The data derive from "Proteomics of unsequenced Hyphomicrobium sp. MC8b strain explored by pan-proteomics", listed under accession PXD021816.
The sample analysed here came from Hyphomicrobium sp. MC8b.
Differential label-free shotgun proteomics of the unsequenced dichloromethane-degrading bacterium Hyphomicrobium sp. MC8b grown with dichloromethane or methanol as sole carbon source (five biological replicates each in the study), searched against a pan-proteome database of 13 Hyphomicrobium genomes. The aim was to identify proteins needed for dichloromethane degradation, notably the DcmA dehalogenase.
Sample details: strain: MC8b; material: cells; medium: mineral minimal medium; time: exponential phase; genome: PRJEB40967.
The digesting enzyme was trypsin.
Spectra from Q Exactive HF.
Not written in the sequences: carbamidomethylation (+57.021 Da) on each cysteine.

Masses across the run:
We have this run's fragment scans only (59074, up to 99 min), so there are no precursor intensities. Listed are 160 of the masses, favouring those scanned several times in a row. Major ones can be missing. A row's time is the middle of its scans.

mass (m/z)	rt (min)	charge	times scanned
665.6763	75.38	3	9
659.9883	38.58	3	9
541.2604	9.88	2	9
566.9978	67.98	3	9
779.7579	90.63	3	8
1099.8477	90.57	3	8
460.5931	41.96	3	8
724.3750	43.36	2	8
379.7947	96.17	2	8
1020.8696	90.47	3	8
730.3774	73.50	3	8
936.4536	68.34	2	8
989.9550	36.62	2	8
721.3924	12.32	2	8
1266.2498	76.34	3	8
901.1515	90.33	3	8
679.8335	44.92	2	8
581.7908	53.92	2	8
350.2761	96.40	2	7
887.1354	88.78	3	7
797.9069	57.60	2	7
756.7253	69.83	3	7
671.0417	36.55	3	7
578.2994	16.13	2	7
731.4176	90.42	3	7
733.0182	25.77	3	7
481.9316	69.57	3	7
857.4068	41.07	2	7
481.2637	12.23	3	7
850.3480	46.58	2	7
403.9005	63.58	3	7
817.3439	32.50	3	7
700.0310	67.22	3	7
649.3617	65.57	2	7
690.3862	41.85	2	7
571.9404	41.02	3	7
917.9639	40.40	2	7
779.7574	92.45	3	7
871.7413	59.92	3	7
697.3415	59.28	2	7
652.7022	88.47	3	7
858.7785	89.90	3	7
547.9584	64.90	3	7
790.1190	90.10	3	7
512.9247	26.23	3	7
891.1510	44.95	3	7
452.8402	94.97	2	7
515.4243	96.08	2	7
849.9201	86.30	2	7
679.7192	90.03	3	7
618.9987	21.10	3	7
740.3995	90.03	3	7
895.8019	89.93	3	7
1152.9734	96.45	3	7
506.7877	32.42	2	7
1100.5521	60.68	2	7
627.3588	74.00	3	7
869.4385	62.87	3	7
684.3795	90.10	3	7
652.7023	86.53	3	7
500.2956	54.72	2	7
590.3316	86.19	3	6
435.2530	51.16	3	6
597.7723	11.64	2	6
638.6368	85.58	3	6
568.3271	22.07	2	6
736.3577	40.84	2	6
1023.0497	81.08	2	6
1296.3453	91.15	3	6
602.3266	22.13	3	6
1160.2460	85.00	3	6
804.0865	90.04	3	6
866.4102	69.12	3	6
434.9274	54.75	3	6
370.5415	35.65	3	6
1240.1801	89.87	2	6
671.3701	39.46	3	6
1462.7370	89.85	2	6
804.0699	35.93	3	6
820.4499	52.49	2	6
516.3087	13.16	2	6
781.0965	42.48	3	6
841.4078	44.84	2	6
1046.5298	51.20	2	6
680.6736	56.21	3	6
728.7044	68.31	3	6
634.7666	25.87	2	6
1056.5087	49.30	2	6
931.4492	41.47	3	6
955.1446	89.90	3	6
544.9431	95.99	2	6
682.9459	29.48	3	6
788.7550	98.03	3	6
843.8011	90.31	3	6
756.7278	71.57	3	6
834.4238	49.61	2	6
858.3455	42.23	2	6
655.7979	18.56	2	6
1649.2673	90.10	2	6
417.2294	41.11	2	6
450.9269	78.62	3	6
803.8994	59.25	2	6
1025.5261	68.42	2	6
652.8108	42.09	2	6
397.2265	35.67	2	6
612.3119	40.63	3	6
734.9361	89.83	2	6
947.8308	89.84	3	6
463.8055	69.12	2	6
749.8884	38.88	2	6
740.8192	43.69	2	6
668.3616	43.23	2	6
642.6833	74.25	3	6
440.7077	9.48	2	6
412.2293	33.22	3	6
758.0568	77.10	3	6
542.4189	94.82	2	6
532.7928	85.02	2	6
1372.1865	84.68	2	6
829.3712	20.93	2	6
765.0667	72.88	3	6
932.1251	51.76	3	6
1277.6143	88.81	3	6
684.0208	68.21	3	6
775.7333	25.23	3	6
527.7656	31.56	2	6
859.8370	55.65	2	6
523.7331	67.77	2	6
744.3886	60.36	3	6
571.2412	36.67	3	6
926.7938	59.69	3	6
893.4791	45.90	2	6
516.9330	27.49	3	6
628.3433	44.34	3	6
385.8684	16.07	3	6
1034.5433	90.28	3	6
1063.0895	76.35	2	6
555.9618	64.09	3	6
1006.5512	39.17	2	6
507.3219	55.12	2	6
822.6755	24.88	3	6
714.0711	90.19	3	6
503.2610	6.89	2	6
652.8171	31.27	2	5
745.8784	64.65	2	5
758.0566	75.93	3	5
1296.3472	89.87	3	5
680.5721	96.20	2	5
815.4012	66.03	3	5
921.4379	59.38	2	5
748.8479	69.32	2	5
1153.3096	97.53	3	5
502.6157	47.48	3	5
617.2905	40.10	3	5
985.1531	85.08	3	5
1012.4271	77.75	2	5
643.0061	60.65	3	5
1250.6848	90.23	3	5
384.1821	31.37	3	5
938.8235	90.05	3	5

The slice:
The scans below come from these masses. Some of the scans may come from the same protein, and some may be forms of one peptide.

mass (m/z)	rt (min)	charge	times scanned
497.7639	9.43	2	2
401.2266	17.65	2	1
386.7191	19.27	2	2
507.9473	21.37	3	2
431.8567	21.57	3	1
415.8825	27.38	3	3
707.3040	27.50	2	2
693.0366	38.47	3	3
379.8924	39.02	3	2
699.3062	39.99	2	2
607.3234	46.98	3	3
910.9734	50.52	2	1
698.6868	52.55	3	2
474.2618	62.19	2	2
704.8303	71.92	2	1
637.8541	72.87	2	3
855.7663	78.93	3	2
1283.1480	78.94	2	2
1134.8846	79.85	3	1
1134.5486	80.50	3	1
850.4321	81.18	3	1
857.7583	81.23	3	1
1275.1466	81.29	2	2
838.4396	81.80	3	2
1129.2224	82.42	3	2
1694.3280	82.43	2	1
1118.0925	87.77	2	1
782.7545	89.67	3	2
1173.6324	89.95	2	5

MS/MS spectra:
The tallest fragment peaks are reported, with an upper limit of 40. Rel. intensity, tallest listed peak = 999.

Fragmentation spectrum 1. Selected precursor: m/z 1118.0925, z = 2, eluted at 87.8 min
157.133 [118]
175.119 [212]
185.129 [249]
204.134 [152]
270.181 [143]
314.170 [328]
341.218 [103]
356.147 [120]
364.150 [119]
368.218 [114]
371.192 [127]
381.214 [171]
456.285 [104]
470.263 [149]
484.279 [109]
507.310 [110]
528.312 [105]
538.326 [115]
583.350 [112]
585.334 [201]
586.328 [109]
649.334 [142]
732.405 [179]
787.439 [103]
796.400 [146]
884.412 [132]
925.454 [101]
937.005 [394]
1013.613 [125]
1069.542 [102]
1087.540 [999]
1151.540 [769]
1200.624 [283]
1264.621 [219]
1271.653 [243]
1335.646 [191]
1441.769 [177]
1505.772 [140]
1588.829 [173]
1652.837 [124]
Candidates, best first:
* LAELGVFGLALPEEFGGM(ox)ALGK - confident, 99%
Annotation: {"a2": 157.133, "b2": 185.129, "y2": 204.134, "LGV internal": 270.181, "b3": 314.170, "PEE internal": 356.147, "AELG internal": 371.192, "a5": 456.285, "b5": 484.279, "y6-CH4SO": 528.312, "b6": 583.350, "y7-CH4SO": 585.334, "y7": 649.334, "y8-CH4SO": 732.405, "b8": 787.439, "y8": 796.400, "y9": 925.454, "y11-CH4SO": 1087.540, "y11": 1151.540, "y12-CH4SO": 1200.624, "y12": 1264.621, "y13": 1335.646, "y15-CH4SO": 1441.769, "y15": 1505.772, "y16-CH4SO": 1588.829, "y16": 1652.837}

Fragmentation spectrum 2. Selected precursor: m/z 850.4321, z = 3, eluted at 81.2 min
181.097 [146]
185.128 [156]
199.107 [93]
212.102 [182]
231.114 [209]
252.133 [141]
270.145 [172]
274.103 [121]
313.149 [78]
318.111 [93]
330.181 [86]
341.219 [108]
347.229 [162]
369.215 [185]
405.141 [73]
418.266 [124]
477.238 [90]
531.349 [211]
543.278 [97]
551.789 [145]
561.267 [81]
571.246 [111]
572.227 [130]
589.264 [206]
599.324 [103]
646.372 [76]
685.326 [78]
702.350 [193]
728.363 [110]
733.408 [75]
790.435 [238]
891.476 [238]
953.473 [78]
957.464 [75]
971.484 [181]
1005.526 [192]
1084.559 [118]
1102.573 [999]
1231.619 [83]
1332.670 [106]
Candidates, best first:
* IASGEMLPTAVFTEPNTGSDLASLK - confident, 99%
Annotation: {"PT-H2O internal": 181.097, "b2": 185.128, "PT internal": 199.107, "PN internal": 212.102, "PTA-H2O internal": 252.133, "PTA internal": 270.145, "SGE internal": 274.103, "PNT internal": 313.149, "GEM internal": 318.111, "y3": 347.229, "PTAV internal": 369.215, "SGEM internal": 405.141, "y4": 418.266, "y5": 531.349, "y11-NH3++": 543.278, "y11++": 551.789, "a6": 561.267, "PNTGSD internal": 572.227, "b6": 589.264, "y6": 646.372, "b7": 702.350, "y7": 733.408, "y8": 790.435, "y9": 891.476, "b10-H2O": 953.473, "b10": 971.484, "y10": 1005.526, "y11-H2O": 1084.559, "y11": 1102.573, "y12": 1231.619, "y13": 1332.670}

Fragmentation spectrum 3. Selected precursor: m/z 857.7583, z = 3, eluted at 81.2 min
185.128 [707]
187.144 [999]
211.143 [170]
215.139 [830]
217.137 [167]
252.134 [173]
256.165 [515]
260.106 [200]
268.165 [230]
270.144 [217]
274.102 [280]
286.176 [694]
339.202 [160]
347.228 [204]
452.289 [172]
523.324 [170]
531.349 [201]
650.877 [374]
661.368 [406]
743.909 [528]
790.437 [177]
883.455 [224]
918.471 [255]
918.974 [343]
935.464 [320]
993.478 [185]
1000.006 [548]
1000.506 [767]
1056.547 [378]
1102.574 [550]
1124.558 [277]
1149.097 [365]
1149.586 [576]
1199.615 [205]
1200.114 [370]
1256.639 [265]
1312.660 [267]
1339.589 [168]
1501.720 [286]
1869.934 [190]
Candidates, best first:
* IASGEMLPTAVFTEPNTGSDLASLK + a sodium ion in place of a proton (+21.982 Da) (site open) - possible, 40%
* anything else - possible, 60%
Annotation: {"b2": 185.128, "PTA-H2O internal": 252.134, "PTA internal": 270.144, "SGE internal": 274.102, "y3": 347.228, "y5": 531.349, "y8": 790.437, "y18++": 935.464, "y11": 1102.574, "b12-H2O": 1199.615, "y14": 1501.720, "y18": 1869.934}

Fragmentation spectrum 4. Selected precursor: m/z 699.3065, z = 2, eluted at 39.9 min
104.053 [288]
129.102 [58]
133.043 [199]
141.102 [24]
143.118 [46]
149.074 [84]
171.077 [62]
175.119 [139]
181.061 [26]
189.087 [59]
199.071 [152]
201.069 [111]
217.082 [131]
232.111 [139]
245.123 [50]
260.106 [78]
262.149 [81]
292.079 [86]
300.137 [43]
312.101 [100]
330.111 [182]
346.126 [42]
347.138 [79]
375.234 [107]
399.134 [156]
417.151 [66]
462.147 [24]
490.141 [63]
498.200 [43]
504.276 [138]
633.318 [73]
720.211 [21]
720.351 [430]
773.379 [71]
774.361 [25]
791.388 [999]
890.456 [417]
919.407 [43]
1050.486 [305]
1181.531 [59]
Candidates, best first:
* ESMCVASEELSR - confident, 99%
Annotation: {"M immonium": 104.053, "C(cam) immonium": 133.043, "y1": 175.119, "a2": 189.087, "b2-H2O": 199.071, "b2": 217.082, "CV-CO internal": 232.111, "y2-NH3": 245.123, "CV internal": 260.106, "y2": 262.149, "MC internal": 292.079, "b3-H2O": 330.111, "SEE internal": 346.126, "y3": 375.234, "b4-H2O": 490.141, "y4": 504.276, "y5": 633.318, "y6": 720.351, "y7-H2O": 773.379, "y7-NH3": 774.361, "y7": 791.388, "y8": 890.456, "y9": 1050.486, "y10": 1181.531}

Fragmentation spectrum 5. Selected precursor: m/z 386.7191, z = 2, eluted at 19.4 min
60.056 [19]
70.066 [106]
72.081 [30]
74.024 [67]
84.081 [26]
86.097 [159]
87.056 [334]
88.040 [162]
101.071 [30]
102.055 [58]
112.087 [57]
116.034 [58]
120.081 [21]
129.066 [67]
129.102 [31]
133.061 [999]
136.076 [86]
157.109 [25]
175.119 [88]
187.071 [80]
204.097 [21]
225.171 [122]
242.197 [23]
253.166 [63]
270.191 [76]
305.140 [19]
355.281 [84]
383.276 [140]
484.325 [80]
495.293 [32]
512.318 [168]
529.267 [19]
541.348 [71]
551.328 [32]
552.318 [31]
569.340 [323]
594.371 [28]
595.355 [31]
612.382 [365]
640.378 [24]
Candidates, best first:
* RLLEGAN - confident, 99%
Annotation: {"L/I immonium": 86.097, "N immonium": 87.056, "GA-CO internal": 101.071, "E immonium": 102.055, "R-NH3 immonium": 112.087, "y1-NH3": 116.034, "GA internal": 129.066, "y1": 133.061, "y2-NH3": 187.071, "y2": 204.097, "a2": 242.197, "b2-NH3": 253.166, "b2": 270.191, "a3": 355.281, "b3": 383.276, "a4": 484.325, "b4-NH3": 495.293, "b4": 512.318, "a5": 541.348, "b5-H2O": 551.328, "b5-NH3": 552.318, "b5": 569.340, "a6": 612.382, "b6": 640.378}

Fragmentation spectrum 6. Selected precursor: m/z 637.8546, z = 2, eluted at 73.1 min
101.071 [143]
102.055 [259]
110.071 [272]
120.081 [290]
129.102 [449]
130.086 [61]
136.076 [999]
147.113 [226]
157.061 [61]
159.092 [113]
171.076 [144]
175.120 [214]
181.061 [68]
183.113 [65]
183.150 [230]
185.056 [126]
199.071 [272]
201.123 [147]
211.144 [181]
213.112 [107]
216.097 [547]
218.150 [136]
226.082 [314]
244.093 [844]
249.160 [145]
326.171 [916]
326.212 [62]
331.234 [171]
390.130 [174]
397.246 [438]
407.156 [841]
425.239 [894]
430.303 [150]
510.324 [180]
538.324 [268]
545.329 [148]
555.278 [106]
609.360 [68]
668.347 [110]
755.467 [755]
Candidates, best first:
* NEYIPLDVIAK - confident, 99%
Annotation: {"E immonium": 102.055, "y1-H2O": 129.102, "y1-NH3": 130.086, "Y immonium": 136.076, "y1": 147.113, "IP-CO internal": 183.150, "y2-NH3": 201.123, "IP internal": 211.144, "a2": 216.097, "y2": 218.150, "b2-H2O": 226.082, "b2": 244.093, "PLD internal": 326.171, "y3": 331.234, "b3-NH3": 390.130, "b3": 407.156, "PLDV internal": 425.239, "y4": 430.303, "PLDVI internal": 538.324, "y5": 545.329, "PLDVIA internal": 609.360, "y7": 755.467}

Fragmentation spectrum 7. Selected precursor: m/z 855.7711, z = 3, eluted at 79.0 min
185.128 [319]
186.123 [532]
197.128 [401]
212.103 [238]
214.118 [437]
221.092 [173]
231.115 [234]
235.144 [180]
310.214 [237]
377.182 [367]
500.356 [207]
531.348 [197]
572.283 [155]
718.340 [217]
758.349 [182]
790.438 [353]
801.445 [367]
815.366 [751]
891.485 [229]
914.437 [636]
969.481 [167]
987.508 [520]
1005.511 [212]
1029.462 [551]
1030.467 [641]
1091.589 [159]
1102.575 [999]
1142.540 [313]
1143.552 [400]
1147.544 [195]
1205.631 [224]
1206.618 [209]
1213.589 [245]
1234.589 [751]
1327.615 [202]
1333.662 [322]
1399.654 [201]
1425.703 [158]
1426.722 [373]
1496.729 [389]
Relative to scan 2, the neutral mass is about 16.02 Da heavier. Shared peaks include scan 2's b2, y5, y8, y9, y10 and y11.
Candidates, best first:
* IASGEM(ox)LPTAVFTEPNTGSDLASLK - probable, 90%
Annotation: {"b2": 185.128, "y5": 531.348, "b7": 718.340, "y8": 790.438, "y9": 891.485, "b10-H2O": 969.481, "y10-H2O": 987.508, "y10": 1005.511, "y11": 1102.575, "y22++": 1147.544, "y12-H2O": 1213.589}

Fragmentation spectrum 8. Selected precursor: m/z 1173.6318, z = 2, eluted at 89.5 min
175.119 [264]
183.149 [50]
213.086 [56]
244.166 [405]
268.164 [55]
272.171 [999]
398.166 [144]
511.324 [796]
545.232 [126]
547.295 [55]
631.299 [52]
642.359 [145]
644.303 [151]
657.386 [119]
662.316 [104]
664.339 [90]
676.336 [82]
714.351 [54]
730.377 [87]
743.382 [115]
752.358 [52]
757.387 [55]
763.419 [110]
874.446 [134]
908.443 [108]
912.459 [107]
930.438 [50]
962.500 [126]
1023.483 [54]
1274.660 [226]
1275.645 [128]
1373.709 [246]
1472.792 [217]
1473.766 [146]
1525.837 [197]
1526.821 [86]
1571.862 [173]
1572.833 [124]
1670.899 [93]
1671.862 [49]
Candidates, best first:
* LAAGAEFIVVVTGEIMTMPGLPK with an M+2 precursor - probable, 90%
Annotation: {"y2": 244.166, "PGL internal": 268.164, "y5": 511.324, "y6": 642.359, "y8": 874.446, "y12": 1274.660, "y13": 1373.709, "y14": 1472.792, "y15": 1571.862}

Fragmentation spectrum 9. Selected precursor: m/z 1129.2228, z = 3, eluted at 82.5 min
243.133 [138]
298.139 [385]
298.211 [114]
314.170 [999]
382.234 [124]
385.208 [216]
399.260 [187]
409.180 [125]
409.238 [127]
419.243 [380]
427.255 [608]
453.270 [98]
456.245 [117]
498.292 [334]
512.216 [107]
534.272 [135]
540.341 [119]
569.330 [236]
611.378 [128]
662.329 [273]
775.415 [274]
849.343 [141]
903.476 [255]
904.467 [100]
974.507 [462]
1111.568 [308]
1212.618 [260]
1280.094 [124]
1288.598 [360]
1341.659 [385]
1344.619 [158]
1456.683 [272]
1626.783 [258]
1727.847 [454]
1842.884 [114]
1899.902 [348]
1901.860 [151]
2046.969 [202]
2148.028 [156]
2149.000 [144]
Candidates, best first:
* LGELIAVQPDAMTFGDTGLDETHAQIQDLMR - confident, 98%
Annotation: {"EL internal": 243.133, "LIA internal": 298.211, "y3": 419.243, "ELIA internal": 427.255, "y4": 534.272, "y5": 662.329, "y6": 775.415, "y7": 903.476, "y8": 974.507, "y9": 1111.568, "y10": 1212.618, "y11": 1341.659, "y12": 1456.683, "y14": 1626.783, "y15": 1727.847, "y16": 1842.884, "y17": 1899.902, "y18": 2046.969, "y19": 2148.028}

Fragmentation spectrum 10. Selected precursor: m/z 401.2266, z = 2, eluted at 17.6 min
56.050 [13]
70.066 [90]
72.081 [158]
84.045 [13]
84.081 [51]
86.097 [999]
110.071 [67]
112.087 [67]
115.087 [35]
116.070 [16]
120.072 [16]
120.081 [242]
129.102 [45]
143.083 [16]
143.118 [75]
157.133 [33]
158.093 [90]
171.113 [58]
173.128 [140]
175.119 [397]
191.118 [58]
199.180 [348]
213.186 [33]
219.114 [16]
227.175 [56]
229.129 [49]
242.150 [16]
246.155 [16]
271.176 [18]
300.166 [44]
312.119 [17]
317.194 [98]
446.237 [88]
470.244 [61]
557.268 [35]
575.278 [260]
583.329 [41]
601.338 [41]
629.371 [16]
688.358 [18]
Candidates, best first:
* LIEEAAR - likely, 80%
* ILEEAAR - unlikely, 15%
The I/L forms fit the peaks equally well.
Annotation for the leading candidate: {"E-H2O immonium": 84.045, "L/I immonium": 86.097, "R-NH3 immonium": 112.087, "AA-CO internal": 115.087, "AA internal": 143.083, "y1-NH3": 158.093, "y1": 175.119, "a2": 199.180, "b2": 227.175, "y2-NH3": 229.129, "y2": 246.155, "y3-NH3": 300.166, "y3": 317.194, "y4": 446.237, "y5-H2O": 557.268, "y5": 575.278, "y6": 688.358}

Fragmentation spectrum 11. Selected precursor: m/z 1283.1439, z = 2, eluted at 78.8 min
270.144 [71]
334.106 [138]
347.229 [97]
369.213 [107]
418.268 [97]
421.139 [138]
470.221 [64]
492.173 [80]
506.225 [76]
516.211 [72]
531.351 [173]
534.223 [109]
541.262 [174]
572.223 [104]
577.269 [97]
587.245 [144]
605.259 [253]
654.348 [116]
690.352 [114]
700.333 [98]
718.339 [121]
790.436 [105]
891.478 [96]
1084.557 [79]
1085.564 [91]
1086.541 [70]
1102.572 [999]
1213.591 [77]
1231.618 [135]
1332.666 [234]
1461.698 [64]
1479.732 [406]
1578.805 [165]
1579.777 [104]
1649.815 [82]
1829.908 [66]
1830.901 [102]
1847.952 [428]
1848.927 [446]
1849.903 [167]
Same neutral mass as scan 7, in a different charge state and at about the same time. Recurring here: scan 7's b7, y5, y8, y9 and y11.
Candidates, best first:
* IASGEM(ox)LPTAVFTEPNTGSDLASLK - confident, 99%
Annotation: {"PTA internal": 270.144, "GEM(ox) internal": 334.106, "y3": 347.229, "PTAV internal": 369.213, "y4": 418.268, "SGEM(ox) internal": 421.139, "y5": 531.351, "b6-CH4SO": 541.262, "a6": 577.269, "b6-H2O": 587.245, "b6": 605.259, "b7-CH4SO": 654.348, "a7": 690.352, "b7-H2O": 700.333, "b7": 718.339, "y8": 790.436, "y9": 891.478, "y11-H2O": 1084.557, "y11-H2O iso1": 1085.564, "b11": 1086.541, "y11": 1102.572, "y12-H2O": 1213.591, "y12": 1231.618, "y13": 1332.666, "y14": 1479.732, "y15": 1578.805, "y18-H2O": 1829.908, "y18-NH3": 1830.901, "y18": 1847.952}

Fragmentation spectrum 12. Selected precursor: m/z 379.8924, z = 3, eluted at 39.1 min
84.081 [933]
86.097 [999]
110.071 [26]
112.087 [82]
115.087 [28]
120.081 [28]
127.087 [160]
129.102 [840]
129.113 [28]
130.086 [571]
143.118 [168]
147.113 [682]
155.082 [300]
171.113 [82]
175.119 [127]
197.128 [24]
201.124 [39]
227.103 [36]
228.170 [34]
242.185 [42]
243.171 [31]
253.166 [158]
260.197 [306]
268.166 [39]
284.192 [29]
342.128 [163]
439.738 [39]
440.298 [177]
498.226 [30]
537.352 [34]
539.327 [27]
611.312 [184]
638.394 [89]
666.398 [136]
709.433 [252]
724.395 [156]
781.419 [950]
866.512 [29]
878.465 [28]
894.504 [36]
Candidates, best first:
* PGLLRPEDLK - confident, 98%
Annotation: {"K-NH3 immonium": 84.081, "L/I immonium": 86.097, "R-NH3 immonium": 112.087, "a2": 127.087, "y1-H2O": 129.102, "R immonium": 129.113, "y1-NH3": 130.086, "y1": 147.113, "b2": 155.082, "y2-H2O": 242.185, "y2-NH3": 243.171, "y2": 260.197, "b3": 268.166, "PED internal": 342.128, "b8++": 439.738, "GLLR internal": 440.298, "b5": 537.352, "b8": 878.465}

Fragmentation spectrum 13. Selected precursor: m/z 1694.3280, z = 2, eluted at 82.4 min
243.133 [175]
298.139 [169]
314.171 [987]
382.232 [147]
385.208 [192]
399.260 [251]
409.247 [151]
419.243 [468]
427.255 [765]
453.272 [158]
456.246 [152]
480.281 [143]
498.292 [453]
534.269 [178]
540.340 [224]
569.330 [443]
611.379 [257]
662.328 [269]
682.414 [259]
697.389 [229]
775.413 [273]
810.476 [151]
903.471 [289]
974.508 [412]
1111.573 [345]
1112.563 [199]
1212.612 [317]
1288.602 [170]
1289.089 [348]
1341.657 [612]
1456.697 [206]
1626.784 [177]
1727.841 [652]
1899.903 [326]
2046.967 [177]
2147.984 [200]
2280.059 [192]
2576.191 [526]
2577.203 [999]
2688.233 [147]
Candidates, best first:
* LGELIAVQPDAMTFGDTGLDETHAQIQDLMR with an M+2 precursor - likely, 75%
* LGELIAAQPEAM(ox)TFGDTGLDETHAQIQDLMR - unlikely, 25%
Another sequence also explains some of the peaks.
Annotation for the leading candidate: {"y3": 419.243, "ELIA internal": 427.255, "y4": 534.269, "y5": 662.328, "y6": 775.413, "y7": 903.471, "y8": 974.508, "y9": 1111.573, "y10": 1212.612, "y11": 1341.657, "y12": 1456.697, "y14": 1626.784, "y15": 1727.841, "y17": 1899.903, "y18": 2046.967, "y19": 2147.984}

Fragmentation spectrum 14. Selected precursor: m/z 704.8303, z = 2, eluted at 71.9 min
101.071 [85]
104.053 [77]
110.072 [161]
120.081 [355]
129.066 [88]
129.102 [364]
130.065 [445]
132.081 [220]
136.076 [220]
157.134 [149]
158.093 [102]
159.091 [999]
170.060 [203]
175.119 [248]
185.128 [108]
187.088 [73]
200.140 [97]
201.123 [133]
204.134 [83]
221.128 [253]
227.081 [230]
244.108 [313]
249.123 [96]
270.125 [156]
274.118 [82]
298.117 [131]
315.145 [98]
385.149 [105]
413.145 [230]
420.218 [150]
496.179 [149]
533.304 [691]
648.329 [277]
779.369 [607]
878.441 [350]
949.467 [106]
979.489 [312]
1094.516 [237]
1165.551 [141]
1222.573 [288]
Candidates, best first:
* WGADTVMDLSTGR - confident, 99%
Annotation: {"GA-CO internal": 101.071, "M immonium": 104.053, "GA internal": 129.066, "y1-NH3": 158.093, "W immonium": 159.091, "y1": 175.119, "TV internal": 201.123, "b2": 244.108, "b3": 315.145, "y4": 420.218, "y5": 533.304, "y6": 648.329, "y7": 779.369, "y8": 878.441, "y9": 979.489, "y10": 1094.516, "y11": 1165.551, "y12": 1222.573}

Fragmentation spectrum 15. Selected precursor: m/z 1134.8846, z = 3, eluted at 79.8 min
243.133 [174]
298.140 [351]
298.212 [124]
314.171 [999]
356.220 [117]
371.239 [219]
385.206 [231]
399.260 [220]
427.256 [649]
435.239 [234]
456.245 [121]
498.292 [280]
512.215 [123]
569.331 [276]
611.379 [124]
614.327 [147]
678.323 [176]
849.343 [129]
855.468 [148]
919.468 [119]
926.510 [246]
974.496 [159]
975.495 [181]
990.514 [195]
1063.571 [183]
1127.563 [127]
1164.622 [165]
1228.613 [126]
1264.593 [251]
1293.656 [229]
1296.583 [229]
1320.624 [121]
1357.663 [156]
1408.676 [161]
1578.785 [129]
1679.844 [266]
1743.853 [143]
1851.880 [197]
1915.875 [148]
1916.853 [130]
Candidates, best first:
* LGELIAVQPDAMTFGDTGLDETHAQIQDLM(ox)R with an M+1 precursor - probable, 90%
Annotation: {"y3-CH4SO": 371.239, "y3": 435.239, "y5-CH4SO": 614.327, "y5": 678.323, "y7-CH4SO": 855.468, "y7": 919.468, "y8-CH4SO": 926.510, "y8": 990.514, "y9-CH4SO": 1063.571, "y9": 1127.563, "y10-CH4SO": 1164.622, "y10": 1228.613, "y11-CH4SO": 1293.656, "y11": 1357.663, "y12-CH4SO": 1408.676, "y14-CH4SO": 1578.785, "y15-CH4SO": 1679.844, "y15": 1743.853, "y17-CH4SO": 1851.880, "y17": 1915.875}

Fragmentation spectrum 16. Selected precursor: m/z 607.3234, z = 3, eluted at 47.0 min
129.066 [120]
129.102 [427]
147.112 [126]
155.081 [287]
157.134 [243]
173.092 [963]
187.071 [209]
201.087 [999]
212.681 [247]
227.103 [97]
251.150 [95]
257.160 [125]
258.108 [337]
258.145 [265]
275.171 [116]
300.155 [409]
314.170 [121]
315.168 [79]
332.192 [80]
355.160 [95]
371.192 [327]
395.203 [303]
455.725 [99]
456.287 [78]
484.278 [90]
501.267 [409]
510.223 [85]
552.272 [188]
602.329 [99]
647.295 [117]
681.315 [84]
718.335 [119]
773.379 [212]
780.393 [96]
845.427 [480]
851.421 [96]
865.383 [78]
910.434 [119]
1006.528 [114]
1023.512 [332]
Candidates, best first:
* AEIAGELILHNGTPEQK - confident, 99%
Annotation: {"AG internal": 129.066, "y1-H2O": 129.102, "y1": 147.112, "a2": 173.092, "GE internal": 187.071, "b2": 201.087, "PE internal": 227.103, "LH internal": 251.150, "EQ internal": 258.108, "y2-NH3": 258.145, "y2": 275.171, "GEL internal": 300.155, "b3": 314.170, "PEQ internal": 355.160, "EIAG internal": 371.192, "y8++": 455.725, "y4": 501.267, "y7": 773.379, "y8": 910.434, "y9": 1023.512}
Likely co-fragmented peptide: GKALDLAQTAAVEGYNAK (3+), giving b3 257.160, y3 332.192, y5 552.272, y6 681.315, y8 851.421

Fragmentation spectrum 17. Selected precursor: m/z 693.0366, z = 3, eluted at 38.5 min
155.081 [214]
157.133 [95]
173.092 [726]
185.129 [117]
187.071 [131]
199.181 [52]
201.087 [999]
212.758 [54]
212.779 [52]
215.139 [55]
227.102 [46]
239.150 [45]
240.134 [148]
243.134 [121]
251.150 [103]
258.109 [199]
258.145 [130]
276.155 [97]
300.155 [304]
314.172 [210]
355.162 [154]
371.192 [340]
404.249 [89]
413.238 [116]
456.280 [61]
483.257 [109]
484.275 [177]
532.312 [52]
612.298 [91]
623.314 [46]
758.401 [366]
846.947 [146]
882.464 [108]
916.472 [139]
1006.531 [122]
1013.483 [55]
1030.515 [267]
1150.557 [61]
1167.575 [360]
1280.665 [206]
Compared with scan 16, this peptide measures about 257.14 Da heavier. The peaks in common include that scan's b2 and b3. Moved by the same mass: scan 16's y1 to 404.249 (y3 here), y2 to 532.312 (y4 here), y4 to 758.401 (y6 here), y7 to 1030.515 (y9 here), y8 to 1167.575 (y10 here).
Candidates, best first:
* AEIAGELILHNGTPEQKEK - confident, 99%
Annotation: {"IA-CO internal": 157.133, "a2": 173.092, "IA internal": 185.129, "GE internal": 187.071, "b2": 201.087, "EI-CO internal": 215.139, "PE internal": 227.102, "EI internal": 243.134, "LH internal": 251.150, "EQ internal": 258.109, "y2-H2O": 258.145, "y2": 276.155, "GEL internal": 300.155, "b3": 314.172, "PEQ internal": 355.162, "y6-NH3++": 371.192, "y3": 404.249, "GELI internal": 413.238, "PEQK internal": 483.257, "y4": 532.312, "PEQKE internal": 612.298, "y6": 758.401, "y15++": 846.947, "y16++": 882.464, "y8": 916.472, "y9-NH3": 1013.483, "y9": 1030.515, "y10-NH3": 1150.557, "y10": 1167.575, "y11": 1280.665}

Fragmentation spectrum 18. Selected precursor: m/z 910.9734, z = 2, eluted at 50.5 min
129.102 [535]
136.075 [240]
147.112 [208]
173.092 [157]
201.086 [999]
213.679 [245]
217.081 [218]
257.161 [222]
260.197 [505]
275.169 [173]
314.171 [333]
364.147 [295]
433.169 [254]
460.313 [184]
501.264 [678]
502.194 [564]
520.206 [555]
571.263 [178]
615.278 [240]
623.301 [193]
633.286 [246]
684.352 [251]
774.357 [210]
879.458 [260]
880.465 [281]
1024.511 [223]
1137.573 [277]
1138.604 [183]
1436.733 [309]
Relative to scan 16, the neutral mass is about 0.98 Da heavier. Recurring here: that scan's b2, b3, y1, y2 and y4. Moved by the same mass: that scan's y7 to 774.357, y9 to 1024.511.
Candidates, best first:
* AEIAGELILHN(deam)GTPEQK - probable, 95%
Annotation: {"y1-H2O": 129.102, "y1": 147.112, "a2": 173.092, "b2": 201.086, "y2-H2O": 257.161, "y2": 275.169, "b3": 314.171, "y4": 501.264, "b6": 571.263, "b7": 684.352, "y7": 774.357, "y9": 1024.511, "y10": 1137.573, "y13": 1436.733}

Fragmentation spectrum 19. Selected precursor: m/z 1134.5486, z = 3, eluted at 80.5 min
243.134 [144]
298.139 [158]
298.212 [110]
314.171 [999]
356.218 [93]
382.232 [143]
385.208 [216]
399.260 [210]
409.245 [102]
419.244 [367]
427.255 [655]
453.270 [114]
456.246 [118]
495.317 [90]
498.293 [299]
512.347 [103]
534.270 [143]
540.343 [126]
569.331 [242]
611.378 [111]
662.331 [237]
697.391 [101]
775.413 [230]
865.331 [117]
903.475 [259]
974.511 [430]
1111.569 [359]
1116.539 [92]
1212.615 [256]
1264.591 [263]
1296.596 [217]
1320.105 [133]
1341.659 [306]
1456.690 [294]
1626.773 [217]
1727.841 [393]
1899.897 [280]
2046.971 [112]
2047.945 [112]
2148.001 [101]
Against scan 9, this peptide measures about 15.98 Da heavier. Recurring here: scan 9's y9, y10, y11, y12, y15, y17, y18 and y19.
Candidates, best first:
* LGELIAVQPDAM(ox)TFGDTGLDETHAQIQDLMR - confident, 98%
Annotation: {"EL internal": 243.134, "LIA internal": 298.212, "ELI internal": 356.218, "y3": 419.244, "ELIA internal": 427.255, "y4": 534.270, "y5": 662.331, "y6": 775.413, "y7": 903.475, "y8": 974.511, "y9": 1111.569, "y10": 1212.615, "y11": 1341.659, "y12": 1456.690, "y15": 1727.841, "y17": 1899.897, "y18": 2046.971, "y19": 2148.001}

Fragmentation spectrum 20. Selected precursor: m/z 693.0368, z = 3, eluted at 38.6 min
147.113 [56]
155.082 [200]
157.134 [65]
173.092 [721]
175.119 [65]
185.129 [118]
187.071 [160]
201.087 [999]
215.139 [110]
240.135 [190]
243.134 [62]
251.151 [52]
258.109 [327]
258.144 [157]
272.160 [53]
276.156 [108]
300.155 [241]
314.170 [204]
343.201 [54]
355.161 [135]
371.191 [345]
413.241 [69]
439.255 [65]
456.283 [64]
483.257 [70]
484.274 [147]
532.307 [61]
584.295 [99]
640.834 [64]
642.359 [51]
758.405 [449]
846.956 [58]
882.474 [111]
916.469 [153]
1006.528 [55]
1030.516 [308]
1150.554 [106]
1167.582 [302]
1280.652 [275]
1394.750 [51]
The same precursor as scan 17 and at about the same time. The peaks in common include scan 17's y4, y6, y8, y9, y10, y11, y15++ and y16++.
Candidates, best first:
* AEIAGELILHNGTPEQKEK - confident, 99%
Annotation: {"y1": 147.113, "IA-CO internal": 157.134, "a2": 173.092, "IA internal": 185.129, "GE internal": 187.071, "b2": 201.087, "EI-CO internal": 215.139, "EI internal": 243.134, "LH internal": 251.151, "EQ internal": 258.109, "y2-H2O": 258.144, "y2": 276.156, "GEL internal": 300.155, "b3": 314.170, "PEQ internal": 355.161, "y6-NH3++": 371.191, "GELI internal": 413.241, "PEQK internal": 483.257, "y4": 532.307, "y10++": 584.295, "y11++": 640.834, "y6": 758.405, "y15++": 846.956, "y16++": 882.474, "y8": 916.469, "y9": 1030.516, "y10-NH3": 1150.554, "y10": 1167.582, "y11": 1280.652}

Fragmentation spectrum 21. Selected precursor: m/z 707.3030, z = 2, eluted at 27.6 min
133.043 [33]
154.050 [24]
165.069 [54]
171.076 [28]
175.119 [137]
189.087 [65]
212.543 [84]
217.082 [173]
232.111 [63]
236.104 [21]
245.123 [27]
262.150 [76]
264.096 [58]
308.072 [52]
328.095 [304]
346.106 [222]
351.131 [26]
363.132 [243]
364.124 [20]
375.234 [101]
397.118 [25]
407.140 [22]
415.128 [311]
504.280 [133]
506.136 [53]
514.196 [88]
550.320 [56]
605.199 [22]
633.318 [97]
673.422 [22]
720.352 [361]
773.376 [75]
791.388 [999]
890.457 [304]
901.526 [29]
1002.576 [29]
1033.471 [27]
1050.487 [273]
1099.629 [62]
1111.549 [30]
Against scan 4, this peptide measures about 15.99 Da heavier. Shared peaks include that scan's y2, y3, y4, y5, y6, y7, y8 and y9.
Candidates, best first:
* ESM(ox)CVASEELSR - confident, 99%
Annotation: {"C(cam) immonium": 133.043, "y1": 175.119, "a2": 189.087, "b2": 217.082, "y2-NH3": 245.123, "y2": 262.150, "M(ox)C internal": 308.072, "b3-H2O": 346.106, "y3": 375.234, "M(ox)CV internal": 407.140, "y4": 504.280, "b4-H2O": 506.136, "y5": 633.318, "y6": 720.352, "y7-H2O": 773.376, "y7": 791.388, "y8": 890.457, "y9": 1050.487}

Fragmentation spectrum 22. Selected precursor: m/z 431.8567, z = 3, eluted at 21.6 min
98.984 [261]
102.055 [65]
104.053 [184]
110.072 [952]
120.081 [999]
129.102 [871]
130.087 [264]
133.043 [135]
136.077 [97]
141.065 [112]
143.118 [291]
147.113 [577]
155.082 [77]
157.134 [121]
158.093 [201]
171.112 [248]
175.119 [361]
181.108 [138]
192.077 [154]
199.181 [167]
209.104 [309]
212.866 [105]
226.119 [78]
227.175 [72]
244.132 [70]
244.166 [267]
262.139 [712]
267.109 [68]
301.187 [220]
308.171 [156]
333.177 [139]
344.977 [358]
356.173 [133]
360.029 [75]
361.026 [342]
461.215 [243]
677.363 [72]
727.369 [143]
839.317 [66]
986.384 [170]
Candidates, best first:
* VAHFCSMCGPK - confident, 99%
Annotation: {"M immonium": 104.053, "H immonium": 110.072, "F immonium": 120.081, "y1-H2O": 129.102, "y1-NH3": 130.087, "C(cam) immonium": 133.043, "a2": 143.118, "y1": 147.113, "GP internal": 155.082, "b2": 171.112, "AH-CO internal": 181.108, "AH internal": 209.104, "y2": 244.166, "y3": 301.187, "b3": 308.171, "AHF internal": 356.173, "y4": 461.215, "y7": 839.317, "y8": 986.384}

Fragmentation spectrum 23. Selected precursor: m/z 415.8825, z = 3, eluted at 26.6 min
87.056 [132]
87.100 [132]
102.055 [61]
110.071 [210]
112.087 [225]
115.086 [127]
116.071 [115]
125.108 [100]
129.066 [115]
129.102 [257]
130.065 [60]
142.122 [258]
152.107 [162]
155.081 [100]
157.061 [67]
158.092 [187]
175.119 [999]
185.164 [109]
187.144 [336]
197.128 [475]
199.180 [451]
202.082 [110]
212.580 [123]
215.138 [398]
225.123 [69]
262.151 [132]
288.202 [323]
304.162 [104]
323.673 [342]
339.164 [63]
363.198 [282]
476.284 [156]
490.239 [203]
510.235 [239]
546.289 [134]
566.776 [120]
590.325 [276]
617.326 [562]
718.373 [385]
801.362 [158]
Candidates, best first:
* LLSNGDRWER - probable, 95%
Annotation: {"N immonium": 87.056, "E immonium": 102.055, "R-NH3 immonium": 112.087, "y1-NH3": 158.092, "y1": 175.119, "a2": 199.180, "y2": 304.162, "y4++": 323.673, "y3": 490.239, "y8++": 510.235, "y9++": 566.776, "y6-NH3": 801.362}

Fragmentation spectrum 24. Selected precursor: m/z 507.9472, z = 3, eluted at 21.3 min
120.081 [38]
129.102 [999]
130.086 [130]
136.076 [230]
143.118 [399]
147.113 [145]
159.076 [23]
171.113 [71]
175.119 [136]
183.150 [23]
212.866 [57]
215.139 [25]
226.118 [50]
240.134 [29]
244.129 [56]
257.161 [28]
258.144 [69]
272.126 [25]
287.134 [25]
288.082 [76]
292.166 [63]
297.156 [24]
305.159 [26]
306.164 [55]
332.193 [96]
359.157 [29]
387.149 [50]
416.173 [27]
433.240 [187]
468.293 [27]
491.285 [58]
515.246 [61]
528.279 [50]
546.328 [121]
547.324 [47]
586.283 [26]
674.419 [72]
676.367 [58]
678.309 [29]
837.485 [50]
Candidates, best first:
* AVKDGDVYKITGQK - confident, 99%
Annotation: {"y1-H2O": 129.102, "y1-NH3": 130.086, "Y immonium": 136.076, "a2": 143.118, "y1": 147.113, "TG internal": 159.076, "b2": 171.113, "IT internal": 215.139, "KD internal": 244.129, "y2-H2O": 257.161, "y2-NH3": 258.144, "GDV internal": 272.126, "TGQ internal": 287.134, "DGD internal": 288.082, "YK internal": 292.166, "y3": 332.193, "DGDV internal": 387.149, "y4": 433.240, "y5": 546.328, "b6": 586.283, "y6": 674.419, "y12++": 676.367, "y7": 837.485}

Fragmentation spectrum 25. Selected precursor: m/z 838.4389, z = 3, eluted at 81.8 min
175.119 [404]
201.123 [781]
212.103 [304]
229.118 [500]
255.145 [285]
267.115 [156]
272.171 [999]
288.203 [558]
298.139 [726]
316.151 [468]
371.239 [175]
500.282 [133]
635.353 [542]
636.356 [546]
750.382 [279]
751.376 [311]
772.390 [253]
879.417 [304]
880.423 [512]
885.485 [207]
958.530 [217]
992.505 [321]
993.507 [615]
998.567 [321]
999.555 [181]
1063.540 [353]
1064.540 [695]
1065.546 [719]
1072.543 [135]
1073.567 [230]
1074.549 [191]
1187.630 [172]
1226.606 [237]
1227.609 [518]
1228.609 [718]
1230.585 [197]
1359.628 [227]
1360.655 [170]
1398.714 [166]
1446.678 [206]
Candidates, best first:
* LQSSLAVSADGSNWVLLNASPDIR - probable, 90%
Annotation: {"y1": 175.119, "y2": 288.203, "y4": 500.282, "y7": 772.390, "y8": 885.485, "y9": 998.567, "b13": 1230.585}
Likely co-fragmented peptide: DLSMYALEDYTVPR (2+), giving b2 229.118, y2 272.171, b3 316.151, y3 371.239, y5 635.353, y6 750.382, y7 879.417, y8 992.505, y9 1063.540, y10 1226.606

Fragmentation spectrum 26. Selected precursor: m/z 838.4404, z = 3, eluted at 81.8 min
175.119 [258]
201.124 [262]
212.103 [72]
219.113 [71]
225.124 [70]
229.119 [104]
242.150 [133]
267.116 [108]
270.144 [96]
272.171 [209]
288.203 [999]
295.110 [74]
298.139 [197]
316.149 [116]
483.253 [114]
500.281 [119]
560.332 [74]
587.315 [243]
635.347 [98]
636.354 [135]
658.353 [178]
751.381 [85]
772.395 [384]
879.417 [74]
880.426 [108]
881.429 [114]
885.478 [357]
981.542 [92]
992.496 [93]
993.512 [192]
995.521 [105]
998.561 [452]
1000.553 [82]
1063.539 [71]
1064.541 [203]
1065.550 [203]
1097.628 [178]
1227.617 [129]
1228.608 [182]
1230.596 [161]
The same precursor as scan 25 and at about the same time. Recurring here: scan 25's b13, y1, y2, y4, y7, y8 and y9.
Candidates, best first:
* LQSSLAVSADGSNWVLLNASPDIR - probable, 90%
Annotation: {"y1": 175.119, "SL internal": 201.124, "b2-NH3": 225.124, "b2": 242.150, "y2": 288.203, "y4-NH3": 483.253, "y4": 500.281, "y5": 587.315, "y6": 658.353, "y7": 772.395, "y8": 885.478, "y9-NH3": 981.542, "y9": 998.561, "y10": 1097.628, "b13": 1230.596}
Likely co-fragmented peptide: DLSMYALEDYTVPR (2+), giving b2 229.119, y2 272.171, b3 316.149, y5 635.347, y7 879.417, y9 1063.539

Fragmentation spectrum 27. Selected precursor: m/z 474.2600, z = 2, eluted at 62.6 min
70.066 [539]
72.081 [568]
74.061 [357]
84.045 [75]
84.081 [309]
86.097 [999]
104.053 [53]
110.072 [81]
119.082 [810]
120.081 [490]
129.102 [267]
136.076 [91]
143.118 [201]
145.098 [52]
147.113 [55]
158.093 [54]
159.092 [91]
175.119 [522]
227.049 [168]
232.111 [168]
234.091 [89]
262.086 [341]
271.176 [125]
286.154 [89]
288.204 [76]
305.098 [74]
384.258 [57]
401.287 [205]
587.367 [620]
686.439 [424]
Candidates, best first:
* TCVWLLR - probable, 95%
Annotation: {"V immonium": 72.081, "a1": 74.061, "L/I immonium": 86.097, "y1-NH3": 158.093, "W immonium": 159.092, "y1": 175.119, "a2": 234.091, "b2": 262.086, "y2-NH3": 271.176, "VW internal": 286.154, "y2": 288.204, "y3-NH3": 384.258, "y3": 401.287, "y4": 587.367, "y5": 686.439}

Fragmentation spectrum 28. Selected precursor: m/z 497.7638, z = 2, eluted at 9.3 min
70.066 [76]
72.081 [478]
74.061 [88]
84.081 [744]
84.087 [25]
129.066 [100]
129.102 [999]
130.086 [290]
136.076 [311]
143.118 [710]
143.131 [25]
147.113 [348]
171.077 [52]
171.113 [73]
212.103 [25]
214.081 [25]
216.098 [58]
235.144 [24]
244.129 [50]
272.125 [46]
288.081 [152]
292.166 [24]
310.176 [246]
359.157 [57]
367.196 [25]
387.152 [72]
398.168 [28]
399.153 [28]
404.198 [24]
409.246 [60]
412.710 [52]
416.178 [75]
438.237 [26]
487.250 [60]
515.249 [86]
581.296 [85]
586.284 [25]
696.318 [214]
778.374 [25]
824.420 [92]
Relative to scan 24, the neutral mass is about 527.31 Da lighter. The peaks in common include that scan's b2, b6 and y1. Shifted by that mass, divided by the ion's charge: scan 24's y7 to 310.176 (y2 here), y12++ to 412.710 (y7++ here).
Candidates, best first:
* AVKDGDVYK - confident, 99%
Annotation: {"V immonium": 72.081, "K-NH3 immonium": 84.081, "y1-H2O": 129.102, "y1-NH3": 130.086, "Y immonium": 136.076, "a2": 143.118, "y1": 147.113, "b2": 171.113, "KD internal": 244.129, "GDV internal": 272.125, "DGD internal": 288.081, "y2-H2O": 292.166, "y2": 310.176, "DGDV internal": 387.152, "y7-NH3++": 404.198, "y3": 409.246, "y7++": 412.710, "KDGD internal": 416.178, "y5": 581.296, "b6": 586.284, "y6": 696.318, "y7": 824.420}

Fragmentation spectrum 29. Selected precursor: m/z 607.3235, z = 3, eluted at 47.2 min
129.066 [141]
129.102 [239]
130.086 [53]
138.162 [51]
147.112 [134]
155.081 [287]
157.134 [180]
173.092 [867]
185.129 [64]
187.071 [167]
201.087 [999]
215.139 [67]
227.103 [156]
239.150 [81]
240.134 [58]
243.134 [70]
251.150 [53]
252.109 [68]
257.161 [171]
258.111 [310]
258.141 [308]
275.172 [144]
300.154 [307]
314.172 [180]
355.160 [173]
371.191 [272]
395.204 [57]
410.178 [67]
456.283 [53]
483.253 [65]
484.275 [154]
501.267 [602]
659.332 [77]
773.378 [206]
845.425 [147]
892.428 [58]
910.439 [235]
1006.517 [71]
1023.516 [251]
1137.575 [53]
The same precursor as scan 16 and at about the same time. The peaks in common include that scan's b2, b3, y1, y2, y4, y7, y8 and y9.
Candidates, best first:
* AEIAGELILHNGTPEQK - confident, 99%
Annotation: {"AG internal": 129.066, "y1-H2O": 129.102, "y1-NH3": 130.086, "y1": 147.112, "IA-CO internal": 157.134, "a2": 173.092, "IA internal": 185.129, "GE internal": 187.071, "b2": 201.087, "EI-CO internal": 215.139, "PE internal": 227.103, "EI internal": 243.134, "LH internal": 251.150, "HN internal": 252.109, "y2-H2O": 257.161, "y2": 275.172, "GEL internal": 300.154, "b3": 314.172, "PEQ internal": 355.160, "EIAG internal": 371.191, "HNGT internal": 410.178, "y4-H2O": 483.253, "y4": 501.267, "y6": 659.332, "y7": 773.378, "y8-H2O": 892.428, "y8": 910.439, "y9": 1023.516}

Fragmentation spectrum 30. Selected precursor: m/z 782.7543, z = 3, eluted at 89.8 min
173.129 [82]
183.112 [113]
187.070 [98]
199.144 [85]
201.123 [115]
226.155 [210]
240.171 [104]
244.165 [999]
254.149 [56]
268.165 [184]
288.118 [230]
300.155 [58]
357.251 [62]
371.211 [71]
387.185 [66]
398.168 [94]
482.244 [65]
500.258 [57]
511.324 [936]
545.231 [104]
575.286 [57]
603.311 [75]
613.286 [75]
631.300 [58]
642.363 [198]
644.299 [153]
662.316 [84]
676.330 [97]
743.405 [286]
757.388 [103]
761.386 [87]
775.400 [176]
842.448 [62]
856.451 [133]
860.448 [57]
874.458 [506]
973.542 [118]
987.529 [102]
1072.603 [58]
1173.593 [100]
Candidates, best first:
* LAAGAEFIVVVTGEIMTMPGLPK with an M+2 precursor - probable, 90%
Annotation: {"VT-CO internal": 173.129, "VT-H2O internal": 183.112, "GE internal": 187.070, "VV internal": 199.144, "VT internal": 201.123, "y2-H2O": 226.155, "y2": 244.165, "PGL internal": 268.165, "TGE internal": 288.118, "GEI internal": 300.155, "y3": 357.251, "VTGE internal": 387.185, "y5": 511.324, "y6": 642.363, "y7": 743.405, "y8-H2O": 856.451, "y8": 874.458, "y9": 987.529, "y11": 1173.593}

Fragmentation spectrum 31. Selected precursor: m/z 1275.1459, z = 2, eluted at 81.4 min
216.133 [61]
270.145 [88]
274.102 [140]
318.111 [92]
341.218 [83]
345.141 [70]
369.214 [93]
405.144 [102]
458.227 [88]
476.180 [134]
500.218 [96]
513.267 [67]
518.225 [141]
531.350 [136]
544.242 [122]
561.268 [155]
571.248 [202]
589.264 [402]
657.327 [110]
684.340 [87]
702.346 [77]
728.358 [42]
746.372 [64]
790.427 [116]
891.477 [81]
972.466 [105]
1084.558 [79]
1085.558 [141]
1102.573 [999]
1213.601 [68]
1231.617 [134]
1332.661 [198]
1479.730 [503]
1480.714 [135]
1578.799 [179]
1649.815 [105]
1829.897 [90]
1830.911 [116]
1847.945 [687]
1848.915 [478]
Same neutral mass as scan 2, at another charge and at about the same time. The peaks in common include scan 2's b6, b7, y5, y8, y9, y11, y12 and y13.
Candidates, best first:
* IASGEMLPTAVFTEPNTGSDLASLK - confident, 99%
Annotation: {"PTA internal": 270.145, "SGE internal": 274.102, "GEM internal": 318.111, "ASGE internal": 345.141, "PTAV internal": 369.214, "SGEM internal": 405.144, "b5": 458.227, "y5": 531.350, "a6": 561.268, "b6": 589.264, "b7-H2O": 684.340, "b7": 702.346, "y8": 790.427, "y9": 891.477, "y11-H2O": 1084.558, "y11": 1102.573, "y12-H2O": 1213.601, "y12": 1231.617, "y13": 1332.661, "y14": 1479.730, "y15": 1578.799, "y18-NH3": 1830.911, "y18": 1847.945}

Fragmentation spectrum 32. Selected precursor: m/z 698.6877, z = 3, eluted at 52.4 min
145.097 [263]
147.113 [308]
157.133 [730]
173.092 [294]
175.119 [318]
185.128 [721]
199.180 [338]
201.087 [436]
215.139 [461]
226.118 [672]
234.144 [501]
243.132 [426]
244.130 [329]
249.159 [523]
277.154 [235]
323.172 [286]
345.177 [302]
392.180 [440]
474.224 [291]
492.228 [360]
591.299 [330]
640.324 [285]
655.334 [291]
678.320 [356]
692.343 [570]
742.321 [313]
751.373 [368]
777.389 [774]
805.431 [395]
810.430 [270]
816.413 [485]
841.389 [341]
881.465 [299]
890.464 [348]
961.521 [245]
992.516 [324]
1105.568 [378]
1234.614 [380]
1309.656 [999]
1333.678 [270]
Candidates, best first:
* LYDAPPQPTTEAGIHAAWR - probable, 90%
Annotation: {"y1": 175.119, "a2": 249.159, "b2": 277.154, "PPQ internal": 323.172, "b3": 392.180, "y5": 640.324, "y12++": 655.334, "y7": 810.430, "y15++": 816.413, "y8": 881.465, "y9-H2O": 992.516, "y12": 1309.656}

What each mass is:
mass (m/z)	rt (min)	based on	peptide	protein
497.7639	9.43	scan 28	AVKDGDVYK	Acyl-CoA dehydrogenase domain-containing protein (N0B796)
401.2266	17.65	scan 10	LIEEAAR (I or L uncertain)	1-acyl-sn-glycerol-3-phosphate acyltransferase (A0A1I7NPZ8)
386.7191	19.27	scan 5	RLLEGAN	a variant or close relative of Acyl-CoA dehydrogenase domain-containing protein (N0B796)
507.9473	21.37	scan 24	AVKDGDVYKITGQK	Acyl-CoA dehydrogenase domain-containing protein (N0B796)
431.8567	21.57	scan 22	VAHFCSMCGPK	thiC
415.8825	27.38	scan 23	LLSNGDRWER	nuoI
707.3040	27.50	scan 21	ESM(ox)CVASEELSR	Acyl-CoA dehydrogenase domain-containing protein (N0B796)
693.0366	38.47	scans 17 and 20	AEIAGELILHNGTPEQKEK	Acyl-CoA dehydrogenase domain-containing protein (N0B796)
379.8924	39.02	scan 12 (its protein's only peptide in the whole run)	PGLLRPEDLK	Uncharacterized protein (N0B7F2) (rests on one peptide)
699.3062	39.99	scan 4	ESMCVASEELSR	Acyl-CoA dehydrogenase domain-containing protein (N0B796)
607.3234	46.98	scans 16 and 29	AEIAGELILHNGTPEQK	Acyl-CoA dehydrogenase domain-containing protein (N0B796)
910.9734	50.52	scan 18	AEIAGELILHN(deam)GTPEQK	Acyl-CoA dehydrogenase domain-containing protein (N0B796)
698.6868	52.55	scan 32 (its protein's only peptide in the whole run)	LYDAPPQPTTEAGIHAAWR	Cytochrome c-type biogenesis protein CcmF (N0BD71) (rests on one peptide)
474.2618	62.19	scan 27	TCVWLLR	1-acyl-sn-glycerol-3-phosphate acyltransferase (A0A1I7NPZ8)
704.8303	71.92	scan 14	WGADTVMDLSTGR	thiC
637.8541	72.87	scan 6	NEYIPLDVIAK	a variant or close relative of Acyl-CoA dehydrogenase domain-containing protein (N0B796)
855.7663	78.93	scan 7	IASGEM(ox)LPTAVFTEPNTGSDLASLK	Acyl-CoA dehydrogenase domain-containing protein (N0B796)
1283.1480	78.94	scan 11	IASGEM(ox)LPTAVFTEPNTGSDLASLK	Acyl-CoA dehydrogenase domain-containing protein (N0B796)
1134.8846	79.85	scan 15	LGELIAVQPDAMTFGDTGLDETHAQIQDLM(ox)R with an M+1 precursor	a variant or close relative of Acyl-CoA dehydrogenase domain-containing protein (N0B796)
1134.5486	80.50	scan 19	LGELIAVQPDAM(ox)TFGDTGLDETHAQIQDLMR	a variant or close relative of Acyl-CoA dehydrogenase domain-containing protein (N0B796)
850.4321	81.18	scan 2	IASGEMLPTAVFTEPNTGSDLASLK	Acyl-CoA dehydrogenase domain-containing protein (N0B796)
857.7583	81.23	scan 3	IASGEMLPTAVFTEPNTGSDLASLK with a sodium ion in place of a proton (+21.982 Da) (unlocalised) (only a guess)	Acyl-CoA dehydrogenase domain-containing protein (N0B796), if the peptide is right
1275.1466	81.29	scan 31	IASGEMLPTAVFTEPNTGSDLASLK	Acyl-CoA dehydrogenase domain-containing protein (N0B796)
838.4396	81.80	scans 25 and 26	LQSSLAVSADGSNWVLLNASPDIR	pqqB
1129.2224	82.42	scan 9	LGELIAVQPDAMTFGDTGLDETHAQIQDLMR	a variant or close relative of Acyl-CoA dehydrogenase domain-containing protein (N0B796)
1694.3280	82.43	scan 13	LGELIAVQPDAMTFGDTGLDETHAQIQDLMR with an M+2 precursor (uncertain)	a variant or close relative of Acyl-CoA dehydrogenase domain-containing protein (N0B796), if the peptide is right
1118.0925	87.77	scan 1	LAELGVFGLALPEEFGGM(ox)ALGK	Acyl-CoA dehydrogenase domain-containing protein (N0B796)
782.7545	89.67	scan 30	LAAGAEFIVVVTGEIMTMPGLPK with an M+2 precursor	-
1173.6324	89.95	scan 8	LAAGAEFIVVVTGEIMTMPGLPK with an M+2 precursor	-

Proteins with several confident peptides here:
- Scans 1, 2, 4, 5, 6, 7, 9, 11, 15, 16, 17, 18, 19, 20, 21, 24, 28, 29 and 31: 10 peptides of Acyl-CoA dehydrogenase domain-containing protein (HYPDE_23628, N0B796, Hyphomicrobium denitrificans) or of its close relatives. Scans 3 and 13 may belong here too.
- Scans 10 and 27: 2 peptides of 1-acyl-sn-glycerol-3-phosphate acyltransferase (SAMN04488557_2749, A0A1I7NPZ8, Hyphomicrobium facile). These scans cover residues 56-62 and 243-249 of its 266 residues.
- Scans 14 and 22: 2 peptides of Phosphomethylpyrimidine synthase (thiC, N0BE30, Hyphomicrobium denitrificans). These scans cover residues 319-331 and 634-644 of its 689 residues.